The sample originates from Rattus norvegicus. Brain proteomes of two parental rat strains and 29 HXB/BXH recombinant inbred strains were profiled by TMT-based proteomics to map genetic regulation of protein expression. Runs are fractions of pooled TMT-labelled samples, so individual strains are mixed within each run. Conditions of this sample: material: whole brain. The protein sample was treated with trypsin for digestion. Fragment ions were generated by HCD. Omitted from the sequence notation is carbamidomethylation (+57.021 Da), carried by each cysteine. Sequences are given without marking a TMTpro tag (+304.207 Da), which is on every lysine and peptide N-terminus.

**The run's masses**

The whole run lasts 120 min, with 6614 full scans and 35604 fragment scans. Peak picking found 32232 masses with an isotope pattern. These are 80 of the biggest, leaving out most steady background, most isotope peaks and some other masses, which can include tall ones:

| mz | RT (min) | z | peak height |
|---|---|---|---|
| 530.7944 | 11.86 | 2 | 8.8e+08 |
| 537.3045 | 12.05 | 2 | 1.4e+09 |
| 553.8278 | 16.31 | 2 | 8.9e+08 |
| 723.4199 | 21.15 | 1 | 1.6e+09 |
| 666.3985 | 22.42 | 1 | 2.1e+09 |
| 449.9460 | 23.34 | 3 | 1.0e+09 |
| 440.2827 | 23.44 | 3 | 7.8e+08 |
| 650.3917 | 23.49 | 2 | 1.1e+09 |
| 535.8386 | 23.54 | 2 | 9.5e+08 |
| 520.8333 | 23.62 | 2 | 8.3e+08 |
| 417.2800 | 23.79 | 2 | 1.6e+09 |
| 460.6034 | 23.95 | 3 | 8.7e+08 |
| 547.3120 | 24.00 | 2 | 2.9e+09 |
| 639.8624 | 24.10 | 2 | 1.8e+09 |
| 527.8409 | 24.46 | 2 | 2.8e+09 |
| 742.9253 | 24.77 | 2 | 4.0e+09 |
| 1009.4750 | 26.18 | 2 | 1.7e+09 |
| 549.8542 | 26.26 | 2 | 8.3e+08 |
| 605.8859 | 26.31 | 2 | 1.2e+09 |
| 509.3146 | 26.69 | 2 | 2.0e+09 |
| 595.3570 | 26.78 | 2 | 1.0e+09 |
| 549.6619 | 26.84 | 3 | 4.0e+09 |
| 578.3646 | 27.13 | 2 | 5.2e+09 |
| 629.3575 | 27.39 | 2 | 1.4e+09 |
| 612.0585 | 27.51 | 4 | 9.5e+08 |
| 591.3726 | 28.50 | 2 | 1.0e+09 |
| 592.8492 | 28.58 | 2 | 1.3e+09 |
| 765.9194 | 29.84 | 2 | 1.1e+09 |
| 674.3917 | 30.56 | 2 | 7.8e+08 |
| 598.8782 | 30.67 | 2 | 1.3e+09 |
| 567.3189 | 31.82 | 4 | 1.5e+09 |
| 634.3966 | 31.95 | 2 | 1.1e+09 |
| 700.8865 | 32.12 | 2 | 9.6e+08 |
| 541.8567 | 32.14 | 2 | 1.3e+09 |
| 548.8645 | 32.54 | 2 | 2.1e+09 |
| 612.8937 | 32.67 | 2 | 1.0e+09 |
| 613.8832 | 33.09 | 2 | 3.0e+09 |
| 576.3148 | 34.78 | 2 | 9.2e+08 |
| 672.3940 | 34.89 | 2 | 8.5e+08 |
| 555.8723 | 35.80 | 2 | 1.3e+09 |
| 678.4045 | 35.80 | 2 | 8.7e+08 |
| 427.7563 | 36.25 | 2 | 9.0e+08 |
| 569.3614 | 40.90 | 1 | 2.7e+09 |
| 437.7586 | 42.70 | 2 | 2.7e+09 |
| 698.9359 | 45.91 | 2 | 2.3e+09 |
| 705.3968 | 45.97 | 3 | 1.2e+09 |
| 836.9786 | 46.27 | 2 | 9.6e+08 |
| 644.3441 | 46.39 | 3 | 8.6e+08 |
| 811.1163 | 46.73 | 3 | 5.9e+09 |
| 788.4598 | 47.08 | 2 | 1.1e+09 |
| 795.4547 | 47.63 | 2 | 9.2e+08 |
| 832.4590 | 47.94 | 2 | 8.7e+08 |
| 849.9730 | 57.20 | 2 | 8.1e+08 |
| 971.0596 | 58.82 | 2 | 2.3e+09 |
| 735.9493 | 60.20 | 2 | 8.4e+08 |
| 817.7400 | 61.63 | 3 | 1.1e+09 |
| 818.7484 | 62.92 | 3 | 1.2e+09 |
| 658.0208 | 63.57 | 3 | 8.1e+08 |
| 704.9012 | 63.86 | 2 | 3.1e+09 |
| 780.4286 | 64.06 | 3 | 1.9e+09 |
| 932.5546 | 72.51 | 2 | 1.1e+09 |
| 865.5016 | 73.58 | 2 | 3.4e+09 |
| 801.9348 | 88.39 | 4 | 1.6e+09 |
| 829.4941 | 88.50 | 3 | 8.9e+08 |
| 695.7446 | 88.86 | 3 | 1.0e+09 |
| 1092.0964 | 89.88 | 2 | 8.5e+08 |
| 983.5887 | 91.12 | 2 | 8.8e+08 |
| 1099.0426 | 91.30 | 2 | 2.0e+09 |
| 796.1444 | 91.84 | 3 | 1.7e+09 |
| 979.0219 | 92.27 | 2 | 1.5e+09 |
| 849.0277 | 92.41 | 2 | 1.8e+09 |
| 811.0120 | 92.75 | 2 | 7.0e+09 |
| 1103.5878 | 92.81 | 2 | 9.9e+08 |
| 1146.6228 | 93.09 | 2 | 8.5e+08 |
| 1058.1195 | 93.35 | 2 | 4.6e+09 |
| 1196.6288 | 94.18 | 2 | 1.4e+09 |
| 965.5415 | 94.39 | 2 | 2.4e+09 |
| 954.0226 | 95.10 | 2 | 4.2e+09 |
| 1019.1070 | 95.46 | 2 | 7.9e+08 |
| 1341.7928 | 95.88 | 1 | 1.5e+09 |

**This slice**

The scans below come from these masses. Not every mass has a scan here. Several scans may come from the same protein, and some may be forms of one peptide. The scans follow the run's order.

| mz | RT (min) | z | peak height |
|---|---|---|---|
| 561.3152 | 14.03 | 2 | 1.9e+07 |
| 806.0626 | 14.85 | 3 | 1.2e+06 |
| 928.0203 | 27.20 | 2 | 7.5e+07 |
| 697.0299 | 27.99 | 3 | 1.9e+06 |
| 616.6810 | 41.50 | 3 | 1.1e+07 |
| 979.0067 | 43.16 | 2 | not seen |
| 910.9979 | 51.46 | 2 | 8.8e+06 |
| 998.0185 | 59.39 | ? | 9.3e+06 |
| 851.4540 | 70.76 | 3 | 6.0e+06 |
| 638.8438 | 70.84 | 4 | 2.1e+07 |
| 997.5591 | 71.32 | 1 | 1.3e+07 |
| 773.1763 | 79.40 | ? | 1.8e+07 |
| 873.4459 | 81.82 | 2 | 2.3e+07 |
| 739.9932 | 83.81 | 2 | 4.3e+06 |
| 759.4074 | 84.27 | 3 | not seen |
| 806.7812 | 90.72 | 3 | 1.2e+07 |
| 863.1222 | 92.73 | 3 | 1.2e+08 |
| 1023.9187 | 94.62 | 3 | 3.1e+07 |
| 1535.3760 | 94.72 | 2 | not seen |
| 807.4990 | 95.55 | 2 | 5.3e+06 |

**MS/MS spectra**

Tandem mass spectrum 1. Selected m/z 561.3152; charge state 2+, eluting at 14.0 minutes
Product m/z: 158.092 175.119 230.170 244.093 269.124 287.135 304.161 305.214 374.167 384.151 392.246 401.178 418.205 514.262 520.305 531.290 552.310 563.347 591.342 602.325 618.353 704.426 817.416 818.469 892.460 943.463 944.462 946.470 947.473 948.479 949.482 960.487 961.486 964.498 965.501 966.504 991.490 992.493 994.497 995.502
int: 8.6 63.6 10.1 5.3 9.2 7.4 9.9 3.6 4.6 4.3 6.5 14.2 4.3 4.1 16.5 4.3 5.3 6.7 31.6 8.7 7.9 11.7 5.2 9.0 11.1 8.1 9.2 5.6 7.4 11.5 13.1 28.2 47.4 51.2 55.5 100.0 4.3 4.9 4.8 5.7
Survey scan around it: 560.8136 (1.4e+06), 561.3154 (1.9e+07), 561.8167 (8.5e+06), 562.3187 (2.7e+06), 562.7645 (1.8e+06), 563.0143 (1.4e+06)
Hits:
1) GQGALSER	moderate, 75%
2) other	very low, 25%
Protein: Receptor expression-enhancing protein (Reep1, A0A8I6AG42), if the peptide is right
Fragment annotation: y1 175.119, y2 304.161, b6 818.469, y1-17 158.092, b4 618.353, y2-17 287.135, parent-18^2 552.310, y3-17 374.167, intact tag 305.214

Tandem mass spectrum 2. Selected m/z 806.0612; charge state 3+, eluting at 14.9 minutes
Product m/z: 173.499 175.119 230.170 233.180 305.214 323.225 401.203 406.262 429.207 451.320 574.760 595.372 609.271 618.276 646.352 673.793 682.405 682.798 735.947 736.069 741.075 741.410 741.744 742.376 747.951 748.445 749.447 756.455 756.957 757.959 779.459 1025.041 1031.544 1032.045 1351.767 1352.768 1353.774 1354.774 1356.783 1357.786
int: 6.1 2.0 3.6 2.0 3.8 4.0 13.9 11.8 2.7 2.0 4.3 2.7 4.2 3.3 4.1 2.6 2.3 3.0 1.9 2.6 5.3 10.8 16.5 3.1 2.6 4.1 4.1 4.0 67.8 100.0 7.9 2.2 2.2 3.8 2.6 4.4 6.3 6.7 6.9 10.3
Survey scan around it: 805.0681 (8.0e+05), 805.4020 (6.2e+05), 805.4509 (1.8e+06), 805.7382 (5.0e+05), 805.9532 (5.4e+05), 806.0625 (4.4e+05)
Hits:
1) GHSDSSASDSEVSSPSSGK	high, 90%
Protein: Protein phosphatase 4, regulatory subunit 2 (Ppp4r2, D4A8H5)
Fragment annotation: y5 779.459, b9^2 574.760, b10-18^2 609.271, intact tag 305.214, b10^2 618.276, b11^2 682.798, b6-18^2 429.207, y3 595.372, b11-18^2 673.793, y4 682.405, y1 451.320

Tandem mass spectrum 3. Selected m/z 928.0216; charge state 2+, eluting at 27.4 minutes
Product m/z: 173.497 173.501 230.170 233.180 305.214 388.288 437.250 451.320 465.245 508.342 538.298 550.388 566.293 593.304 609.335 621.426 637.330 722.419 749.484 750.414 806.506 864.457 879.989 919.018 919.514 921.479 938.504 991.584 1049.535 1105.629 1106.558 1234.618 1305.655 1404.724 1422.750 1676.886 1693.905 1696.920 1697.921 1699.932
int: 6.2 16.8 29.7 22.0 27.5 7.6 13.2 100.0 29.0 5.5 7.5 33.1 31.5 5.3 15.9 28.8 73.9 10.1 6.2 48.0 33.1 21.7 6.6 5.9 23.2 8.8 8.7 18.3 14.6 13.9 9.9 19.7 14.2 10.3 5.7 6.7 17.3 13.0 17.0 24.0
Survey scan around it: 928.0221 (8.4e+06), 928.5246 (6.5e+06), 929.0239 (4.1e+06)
Hits:
1) CTAINGQGQAVK	very high, 99%
Protein: Intercellular adhesion molecule 5 (Icam5, D4A435)
Fragment annotation: y1 451.320, b3 637.330, b4 750.414, y2 550.388, y5 806.506, b2 566.293, b1 465.245, y3 621.426, intact tag 305.214, parent-17^2 919.514, b5 864.457, b9 1234.618, y7 991.584, a3 609.335, b7 1049.535, b10 1305.655, y8 1105.629, a1 437.250, b11 1404.724, a4 722.419, b8 1106.558, b6 921.479, a2 538.298, y4 749.484, parent-18^2 919.018

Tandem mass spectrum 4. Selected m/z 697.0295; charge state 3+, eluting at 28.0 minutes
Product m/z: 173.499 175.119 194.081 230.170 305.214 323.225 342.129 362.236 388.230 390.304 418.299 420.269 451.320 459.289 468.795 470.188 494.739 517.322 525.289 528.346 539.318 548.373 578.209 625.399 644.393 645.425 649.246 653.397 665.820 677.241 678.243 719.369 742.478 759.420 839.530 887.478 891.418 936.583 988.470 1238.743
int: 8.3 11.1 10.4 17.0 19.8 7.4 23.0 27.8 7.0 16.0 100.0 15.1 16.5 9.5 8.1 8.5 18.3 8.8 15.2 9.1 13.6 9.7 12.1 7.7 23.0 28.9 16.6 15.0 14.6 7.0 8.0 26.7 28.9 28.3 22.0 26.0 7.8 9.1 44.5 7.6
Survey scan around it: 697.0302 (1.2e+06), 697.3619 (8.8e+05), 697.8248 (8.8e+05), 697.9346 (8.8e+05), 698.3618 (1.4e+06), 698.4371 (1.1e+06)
Hits:
1) LPEDQLTPGDGHHVNR	very high, 99%
Protein: Heat shock 70 kDa protein 13 (Hspa13, O35162)
Fragment annotation: b1 418.299, y9 988.470, b4 759.420, y6 719.369, b5 887.478, internal PED 342.129, b3 644.393, intact tag 305.214, y9^2 494.739, a1 390.304, y4 525.289, y1 175.119, internal PEDQ 470.188, y8 891.418, y3 388.230

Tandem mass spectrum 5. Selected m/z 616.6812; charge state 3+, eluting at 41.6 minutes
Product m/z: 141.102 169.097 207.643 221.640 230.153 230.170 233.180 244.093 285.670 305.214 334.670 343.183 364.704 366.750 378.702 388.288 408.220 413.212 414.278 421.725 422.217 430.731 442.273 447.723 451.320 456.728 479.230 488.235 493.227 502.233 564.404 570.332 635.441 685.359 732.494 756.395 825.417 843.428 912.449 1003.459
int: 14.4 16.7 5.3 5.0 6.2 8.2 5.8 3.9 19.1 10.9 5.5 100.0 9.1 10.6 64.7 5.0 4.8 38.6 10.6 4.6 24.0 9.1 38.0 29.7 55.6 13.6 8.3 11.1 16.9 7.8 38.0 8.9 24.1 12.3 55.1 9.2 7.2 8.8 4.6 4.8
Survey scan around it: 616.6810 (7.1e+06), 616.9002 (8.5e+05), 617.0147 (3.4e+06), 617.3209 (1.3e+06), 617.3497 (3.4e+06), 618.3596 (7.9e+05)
Hits:
1) HQDASCLPALK	very high, 99%
Protein: Presequence protease, mitochondrial (Pitrm1, A0A0G2K6D5)
Fragment annotation: b3^2 343.183, b4^2 378.702, y1 451.320, y4 732.494, b5-18^2 413.212, b1 442.273, y2 564.404, y3 635.441, b5^2 422.217, b2^2 285.670, b6-18^2 493.227, internal PA 169.097, internal PA-28 141.102, b3 685.359, intact tag 305.214, y4^2 366.750, a1 414.278, b4 756.395, b2 570.332, b5 843.428, b6^2 502.233, b5-18 825.417, b3-17^2 334.670, b1^2 221.640, b6 1003.459, internal QD 244.093

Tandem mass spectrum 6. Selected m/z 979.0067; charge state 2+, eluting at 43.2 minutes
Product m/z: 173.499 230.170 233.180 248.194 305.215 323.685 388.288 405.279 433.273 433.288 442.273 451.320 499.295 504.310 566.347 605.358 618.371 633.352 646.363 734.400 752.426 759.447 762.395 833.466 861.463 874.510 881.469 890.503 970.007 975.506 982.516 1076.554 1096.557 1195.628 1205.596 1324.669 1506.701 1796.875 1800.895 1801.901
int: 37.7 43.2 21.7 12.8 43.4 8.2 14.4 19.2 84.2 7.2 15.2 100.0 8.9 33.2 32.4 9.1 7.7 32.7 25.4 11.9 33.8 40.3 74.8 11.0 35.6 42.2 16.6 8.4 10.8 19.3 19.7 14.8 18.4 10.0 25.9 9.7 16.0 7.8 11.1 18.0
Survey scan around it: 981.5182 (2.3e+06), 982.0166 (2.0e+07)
Hits:
1) QAEEVNTEWDK	very high, 99%
Protein: Dystrophin (Dmd, P11530)
Fragment annotation: y1 451.320, b1 433.273, b4 762.395, intact tag 305.215, b5 861.463, y3 752.426, b2 504.310, b3 633.352, y2 566.347, b8 1205.596, y5 982.516, b6 975.506, a1 405.279, y6 1096.557, y4 881.469, b10 1506.701, b7 1076.554, a4 734.400, a5 833.466, parent-18^2 970.007, y7 1195.628, y8 1324.669, a3 605.358

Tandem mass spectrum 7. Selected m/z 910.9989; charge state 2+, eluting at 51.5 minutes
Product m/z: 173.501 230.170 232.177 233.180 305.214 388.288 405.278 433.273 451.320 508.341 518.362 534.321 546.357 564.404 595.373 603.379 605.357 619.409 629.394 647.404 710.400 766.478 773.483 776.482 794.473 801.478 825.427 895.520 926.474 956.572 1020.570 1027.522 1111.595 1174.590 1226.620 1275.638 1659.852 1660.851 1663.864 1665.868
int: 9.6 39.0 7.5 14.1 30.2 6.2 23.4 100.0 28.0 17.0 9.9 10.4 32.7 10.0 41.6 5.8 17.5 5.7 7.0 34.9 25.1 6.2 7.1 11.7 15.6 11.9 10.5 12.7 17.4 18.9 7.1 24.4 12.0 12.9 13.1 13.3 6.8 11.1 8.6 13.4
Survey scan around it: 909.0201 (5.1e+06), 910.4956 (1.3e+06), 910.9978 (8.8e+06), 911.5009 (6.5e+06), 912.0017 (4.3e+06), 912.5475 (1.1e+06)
Hits:
1) QLTFTTDDSGK	very high, 99%
Protein: Translin-associated protein X (Tsnax, Q9JHB5)
Fragment annotation: b1 433.273, y3 595.373, b3 647.404, b2 546.357, intact tag 305.214, y1 451.320, y4 710.400, y7 1027.522, a1 405.278, y6 926.474, y2 508.341, b4 794.473, y9 1275.638, b8 1226.620, y8 1174.590, b5 895.520, b7 1111.595, y5 825.427, a2 518.362, b3-18 629.394, a4 766.478, a3 619.409

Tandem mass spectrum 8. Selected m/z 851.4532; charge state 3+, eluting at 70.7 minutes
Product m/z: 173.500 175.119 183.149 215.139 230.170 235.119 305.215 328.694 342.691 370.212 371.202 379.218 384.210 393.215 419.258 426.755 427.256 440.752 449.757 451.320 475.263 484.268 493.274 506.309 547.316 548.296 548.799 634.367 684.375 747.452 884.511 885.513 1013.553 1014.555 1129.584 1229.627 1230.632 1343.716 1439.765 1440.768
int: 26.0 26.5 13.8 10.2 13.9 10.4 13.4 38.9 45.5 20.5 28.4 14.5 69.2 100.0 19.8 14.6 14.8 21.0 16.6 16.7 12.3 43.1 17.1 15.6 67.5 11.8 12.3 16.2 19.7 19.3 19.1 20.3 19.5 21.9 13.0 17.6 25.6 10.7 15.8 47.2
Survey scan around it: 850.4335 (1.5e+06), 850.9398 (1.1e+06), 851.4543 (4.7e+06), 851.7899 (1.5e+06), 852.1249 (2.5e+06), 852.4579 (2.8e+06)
Hits:
1) NQHTLSQPLTDEHLQALFR	very high, 99%
Protein: RCG25289 (Epm2aip1, A6I3J2)
Fragment annotation: b4^2 393.215, b4-18^2 384.210, b2 547.316, b3^2 342.691, b6-18^2 484.268, y1 175.119, y10 13C 1230.632, y8 13C 1014.555, b5-18^2 440.752, y7 13C 885.513, b1 419.258, b3 684.375, y8 1013.553, y6 747.452, y7 884.511, y10 1229.627, b6^2 493.274, b5^2 449.757, y5 634.367, y12 1439.765, y4 506.309, intact tag 305.215, b7-18^2 13C 548.799, b7-18^2 548.296, internal TL 215.139

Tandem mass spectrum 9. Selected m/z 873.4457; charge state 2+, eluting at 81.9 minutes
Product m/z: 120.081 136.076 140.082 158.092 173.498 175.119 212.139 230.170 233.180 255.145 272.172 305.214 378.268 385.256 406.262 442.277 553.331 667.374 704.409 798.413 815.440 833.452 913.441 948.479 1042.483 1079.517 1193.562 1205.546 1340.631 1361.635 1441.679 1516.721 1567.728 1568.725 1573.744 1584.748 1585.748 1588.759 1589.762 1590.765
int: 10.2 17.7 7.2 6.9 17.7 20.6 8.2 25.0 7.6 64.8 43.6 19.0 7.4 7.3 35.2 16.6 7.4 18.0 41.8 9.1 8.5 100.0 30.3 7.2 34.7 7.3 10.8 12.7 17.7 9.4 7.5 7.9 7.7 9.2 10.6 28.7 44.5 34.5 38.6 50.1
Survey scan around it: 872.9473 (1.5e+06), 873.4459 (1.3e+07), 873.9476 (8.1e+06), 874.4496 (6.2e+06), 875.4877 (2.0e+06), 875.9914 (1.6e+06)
Hits:
1) TFNMDEYVGLPR	very high, 99%
Protein: Glucosamine-6-phosphate isomerase (Gnpda2, F7FL82)
Fragment annotation: y7 833.452, y2-17 255.145, y2 272.172, y6 704.409, b1 406.262, b6 1042.483, b5 913.441, y1 175.119, intact tag 305.214, b3 667.374, imm. Y 136.076, y11 1340.631, y4 442.277, b7 1205.546, y10 1193.562, imm. F 120.081, b9 1361.635, b4 798.413, y7-18 815.440, b2 553.331, a1 378.268, y3 385.256, y9 1079.517, y8 948.479, y1-17 158.092

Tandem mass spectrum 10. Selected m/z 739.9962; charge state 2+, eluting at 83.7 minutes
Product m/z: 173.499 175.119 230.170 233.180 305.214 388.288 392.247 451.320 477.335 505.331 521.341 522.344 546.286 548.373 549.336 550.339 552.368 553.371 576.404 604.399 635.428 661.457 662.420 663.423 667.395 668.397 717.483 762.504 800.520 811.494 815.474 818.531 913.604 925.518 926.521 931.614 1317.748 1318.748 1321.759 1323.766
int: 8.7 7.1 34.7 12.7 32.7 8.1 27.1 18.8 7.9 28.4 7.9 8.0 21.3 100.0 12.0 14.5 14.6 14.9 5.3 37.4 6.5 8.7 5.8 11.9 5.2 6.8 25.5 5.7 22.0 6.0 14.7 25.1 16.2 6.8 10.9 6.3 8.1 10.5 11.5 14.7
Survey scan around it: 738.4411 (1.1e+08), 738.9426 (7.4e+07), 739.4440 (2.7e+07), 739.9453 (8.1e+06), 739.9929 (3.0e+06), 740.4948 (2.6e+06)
Hits:
1) SIVLTIPK	very high, 99%
Protein: Coagulation factor XIII A chain (F13a1, A6J7C8)
Fragment annotation: y2 548.373, b3 604.399, intact tag 305.214, b2 505.331, b1 392.247, b4 717.483, b5 818.531, b5-18 800.520, y1 451.320, b6-18 913.604, y3 661.457, a2 477.335, b6 931.614, y4 762.504, a3 576.404

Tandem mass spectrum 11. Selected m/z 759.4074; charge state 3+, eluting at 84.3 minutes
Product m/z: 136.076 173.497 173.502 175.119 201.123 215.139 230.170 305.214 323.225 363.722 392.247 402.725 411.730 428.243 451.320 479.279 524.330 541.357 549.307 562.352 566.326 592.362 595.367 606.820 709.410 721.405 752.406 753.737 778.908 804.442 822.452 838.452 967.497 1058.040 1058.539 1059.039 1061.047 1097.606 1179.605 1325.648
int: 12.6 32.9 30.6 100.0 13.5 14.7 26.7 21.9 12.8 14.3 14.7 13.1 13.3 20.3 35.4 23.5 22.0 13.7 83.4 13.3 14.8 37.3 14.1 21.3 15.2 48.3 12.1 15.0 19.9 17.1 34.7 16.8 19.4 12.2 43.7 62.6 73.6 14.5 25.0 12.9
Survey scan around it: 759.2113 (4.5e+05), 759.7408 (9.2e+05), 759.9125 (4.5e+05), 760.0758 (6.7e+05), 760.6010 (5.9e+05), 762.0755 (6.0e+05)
Hits:
1) SSLETLEDIEENAPLRR	very high, 99%
Protein: Cdk5 and Abl enzyme substrate 1 (Cables1, A0A8I6AIM6)
Fragment annotation: y1 175.119, y9^2 549.307, b4 721.405, b3 592.362, b5 822.452, b8 1179.605, b2 479.279, y4-17 524.330, intact tag 305.214, y10^2 606.820, y7^2 428.243, y8-17 967.497, b5-18 804.442, y7-17 838.452, y6-17 709.410, parent-17^3 753.737, internal TL 215.139, b1 392.247, y9 1097.606, y6^2 363.722, y5-17 595.367, y4 541.357, internal SL 201.123

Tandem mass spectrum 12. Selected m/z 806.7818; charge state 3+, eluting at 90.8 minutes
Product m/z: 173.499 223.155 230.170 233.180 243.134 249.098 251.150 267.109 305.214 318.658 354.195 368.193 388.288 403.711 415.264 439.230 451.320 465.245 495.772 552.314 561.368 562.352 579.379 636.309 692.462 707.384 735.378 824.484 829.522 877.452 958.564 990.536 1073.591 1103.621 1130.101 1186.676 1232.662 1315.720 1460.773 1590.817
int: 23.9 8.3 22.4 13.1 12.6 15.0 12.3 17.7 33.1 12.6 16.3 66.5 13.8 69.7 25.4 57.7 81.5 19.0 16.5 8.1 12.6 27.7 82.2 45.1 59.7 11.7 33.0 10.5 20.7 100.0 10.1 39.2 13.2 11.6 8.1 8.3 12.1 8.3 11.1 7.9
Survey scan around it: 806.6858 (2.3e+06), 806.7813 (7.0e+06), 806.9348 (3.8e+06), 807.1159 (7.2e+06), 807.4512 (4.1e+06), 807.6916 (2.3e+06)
Hits:
1) CGNVAAILELDEHLQK	very high, 99%
Protein: Serine/threonine-protein phosphatase 4 catalytic subunit (Ppp4c, Q5BJ92)
Fragment annotation: b6 877.452, y2 579.379, y1 451.320, y3 692.462, b3 636.309, b7 990.536, intact tag 305.214, b4 735.378, y2-17 562.352, y4^2 415.264, y4 829.522, b1 465.245, internal EH 267.109, internal EH-18 249.098, y6 1073.591, internal LE 243.134, y2-18 561.368, internal HL 251.150, b9 1232.662, a4 707.384, b8 1103.621, b11 1460.773, y5 958.564, y7 1186.676, y8 1315.720, internal HL-28 223.155

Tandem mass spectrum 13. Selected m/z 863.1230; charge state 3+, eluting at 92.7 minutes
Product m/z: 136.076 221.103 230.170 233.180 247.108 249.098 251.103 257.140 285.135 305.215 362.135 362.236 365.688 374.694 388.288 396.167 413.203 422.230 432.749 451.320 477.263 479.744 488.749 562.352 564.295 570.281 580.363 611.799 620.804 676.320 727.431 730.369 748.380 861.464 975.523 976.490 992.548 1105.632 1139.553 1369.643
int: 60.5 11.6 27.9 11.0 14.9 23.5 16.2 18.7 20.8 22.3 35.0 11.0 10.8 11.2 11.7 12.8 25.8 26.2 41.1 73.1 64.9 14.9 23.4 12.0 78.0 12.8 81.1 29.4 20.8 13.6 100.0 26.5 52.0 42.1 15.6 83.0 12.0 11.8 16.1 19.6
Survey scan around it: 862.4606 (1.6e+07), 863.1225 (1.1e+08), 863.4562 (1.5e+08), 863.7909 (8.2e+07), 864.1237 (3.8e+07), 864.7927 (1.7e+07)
Hits:
1) GDSPSIDYTELLQHFEK	very high, 99%
Protein: Protein VAC14 homolog (Vac14, Q80W92)
Fragment annotation: y3 727.431, b7 976.490, y2 580.363, b3 564.295, y1 451.320, b2 477.263, imm. Y 136.076, b5 748.380, b6 861.464, y4^2 432.749, b5-18 730.369, internal PSID 413.203, intact tag 305.215, internal HF 285.135, b10 1369.643, internal HF-28 257.140, b8 1139.553, y5-17 975.523, y2-18 562.352, y5 992.548, y6 1105.632, b1 362.236

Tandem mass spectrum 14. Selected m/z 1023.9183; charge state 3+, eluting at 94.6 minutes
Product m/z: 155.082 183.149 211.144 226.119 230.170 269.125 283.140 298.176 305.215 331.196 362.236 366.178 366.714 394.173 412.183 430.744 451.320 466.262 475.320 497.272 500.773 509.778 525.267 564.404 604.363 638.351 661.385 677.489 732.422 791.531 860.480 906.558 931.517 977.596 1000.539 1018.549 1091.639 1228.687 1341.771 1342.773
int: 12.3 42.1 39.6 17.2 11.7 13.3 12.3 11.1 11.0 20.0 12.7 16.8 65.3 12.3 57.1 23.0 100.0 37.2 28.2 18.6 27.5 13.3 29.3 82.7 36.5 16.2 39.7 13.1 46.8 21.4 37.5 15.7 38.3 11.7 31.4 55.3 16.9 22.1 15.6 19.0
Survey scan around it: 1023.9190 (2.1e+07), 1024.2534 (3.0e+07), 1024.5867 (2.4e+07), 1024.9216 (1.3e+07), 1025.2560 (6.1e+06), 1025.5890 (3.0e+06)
Hits:
1) GIEGAQASPLIPGAGEIINADNIIK	very high, 99%
Protein: ATP-binding cassette sub-family D member 3 (Abcd3, P16970)
Fragment annotation: y1 451.320, y2 564.404, internal PGAGE 412.183, b8 1018.549, b5 732.422, internal PL-28 183.149, b4 661.385, internal PL 211.144, b7 931.517, b6 860.480, b3 604.363, b8-18 1000.539, internal PGAGEI 525.267, b2 475.320, b10 1228.687, y4 791.531, b11 13C 1342.773, internal PGA 226.119, y7 1091.639, y5 906.558, b11 1341.771, y3 677.489, b1 362.236, internal PG 155.082, internal PGAG 283.140, y6 977.596, internal SPL 298.176, intact tag 305.215

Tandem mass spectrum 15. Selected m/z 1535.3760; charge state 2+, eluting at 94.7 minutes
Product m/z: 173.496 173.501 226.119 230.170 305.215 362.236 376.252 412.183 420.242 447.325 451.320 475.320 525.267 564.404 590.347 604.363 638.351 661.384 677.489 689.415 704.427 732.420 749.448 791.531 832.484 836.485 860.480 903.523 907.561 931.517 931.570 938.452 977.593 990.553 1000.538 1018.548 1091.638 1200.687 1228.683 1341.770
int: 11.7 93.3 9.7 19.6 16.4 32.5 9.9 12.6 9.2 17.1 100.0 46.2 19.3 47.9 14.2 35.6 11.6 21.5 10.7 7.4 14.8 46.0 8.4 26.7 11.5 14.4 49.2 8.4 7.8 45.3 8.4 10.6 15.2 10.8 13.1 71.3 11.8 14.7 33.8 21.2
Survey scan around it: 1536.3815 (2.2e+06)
The same neutral mass as scan 14, in a different charge state and at about the same time. Shared peaks include scan 14's b10, b11, y1, y2, y3, y4, y6 and y7.
Hits:
1) GIEGAQASPLIPGAGEIINADNIIK	very high, 99%
Protein: ATP-binding cassette sub-family D member 3 (Abcd3, P16970)
Fragment annotation: y1 451.320, b8 1018.548, b6 860.480, y2 564.404, b2 475.320, b5 732.420, b7 931.517, b3 604.363, b10 1228.683, b1 362.236, y4 791.531, b4 661.384, b11 1341.770, internal PGAGEI 525.267, a2 447.325, intact tag 305.215, y6 977.593, a5 704.427, a10 1200.687, b8-18 1000.538, internal PGAGE 412.183, y7 1091.638, a6 832.484, a8 990.553, y3 677.489, internal PGA 226.119, a7 903.523

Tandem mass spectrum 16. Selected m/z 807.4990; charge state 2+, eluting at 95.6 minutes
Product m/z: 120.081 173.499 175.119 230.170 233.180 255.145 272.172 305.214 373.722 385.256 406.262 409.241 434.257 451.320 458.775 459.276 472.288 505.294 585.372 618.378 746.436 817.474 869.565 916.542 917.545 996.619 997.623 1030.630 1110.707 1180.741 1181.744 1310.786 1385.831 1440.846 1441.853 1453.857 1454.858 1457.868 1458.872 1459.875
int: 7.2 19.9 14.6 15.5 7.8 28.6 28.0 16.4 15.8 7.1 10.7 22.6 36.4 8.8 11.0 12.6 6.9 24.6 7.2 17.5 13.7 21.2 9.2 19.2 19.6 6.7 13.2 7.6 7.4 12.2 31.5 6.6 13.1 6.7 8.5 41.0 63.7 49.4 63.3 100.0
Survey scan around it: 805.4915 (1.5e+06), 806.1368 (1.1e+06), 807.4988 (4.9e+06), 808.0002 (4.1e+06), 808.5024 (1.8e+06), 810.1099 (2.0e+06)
Hits:
1) EALQAVILSLPR	very high, 99%
Protein: IQ motif and SEC7 domain-containing protein 3 (Iqsec3, Q76M68)
Fragment annotation: b1 434.257, y2-17 255.145, y2 272.172, b2 505.294, b5 817.474, b6 13C 917.545, b6 916.542, b3 618.378, intact tag 305.214, y1 175.119, b4 746.436, y11 1180.741, a1 406.262, y5 585.372, y3 385.256, y4 472.288, y9 996.619

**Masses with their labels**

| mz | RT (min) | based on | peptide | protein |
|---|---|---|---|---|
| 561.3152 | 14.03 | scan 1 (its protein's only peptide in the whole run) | GQGALSER (uncertain) | Reep1, if the peptide is right (rests on one peptide) |
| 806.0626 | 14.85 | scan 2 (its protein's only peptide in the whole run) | GHSDSSASDSEVSSPSSGK | Ppp4r2 (rests on one peptide) |
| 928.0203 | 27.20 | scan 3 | CTAINGQGQAVK | Icam5 |
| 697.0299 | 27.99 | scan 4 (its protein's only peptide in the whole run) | LPEDQLTPGDGHHVNR | Hspa13 (rests on one peptide) |
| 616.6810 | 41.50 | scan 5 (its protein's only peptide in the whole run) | HQDASCLPALK | Pitrm1 (rests on one peptide) |
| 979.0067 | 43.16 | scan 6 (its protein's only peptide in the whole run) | QAEEVNTEWDK | Dmd (rests on one peptide) |
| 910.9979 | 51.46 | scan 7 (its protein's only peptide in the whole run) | QLTFTTDDSGK | Tsnax (rests on one peptide) |
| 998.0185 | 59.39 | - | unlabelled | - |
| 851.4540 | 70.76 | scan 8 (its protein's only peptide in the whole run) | NQHTLSQPLTDEHLQALFR | Epm2aip1 (rests on one peptide) |
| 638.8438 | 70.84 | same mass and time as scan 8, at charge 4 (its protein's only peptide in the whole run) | NQHTLSQPLTDEHLQALFR | Epm2aip1 (rests on one peptide) |
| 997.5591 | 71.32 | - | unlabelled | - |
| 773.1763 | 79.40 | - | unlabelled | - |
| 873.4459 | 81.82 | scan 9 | TFNMDEYVGLPR | Gnpda2 |
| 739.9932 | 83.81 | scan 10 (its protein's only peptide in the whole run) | SIVLTIPK | F13a1 (rests on one peptide) |
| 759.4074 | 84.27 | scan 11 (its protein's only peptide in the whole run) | SSLETLEDIEENAPLRR | Cables1 (rests on one peptide) |
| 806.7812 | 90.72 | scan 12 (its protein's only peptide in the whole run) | CGNVAAILELDEHLQK | Ppp4c (rests on one peptide) |
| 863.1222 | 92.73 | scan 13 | GDSPSIDYTELLQHFEK | Vac14 |
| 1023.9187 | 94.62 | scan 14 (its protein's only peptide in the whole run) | GIEGAQASPLIPGAGEIINADNIIK | Abcd3 (rests on one peptide) |
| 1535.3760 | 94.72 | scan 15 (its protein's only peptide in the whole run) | GIEGAQASPLIPGAGEIINADNIIK | Abcd3 (rests on one peptide) |
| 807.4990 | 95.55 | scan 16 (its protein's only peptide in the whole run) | EALQAVILSLPR | Iqsec3 (rests on one peptide) |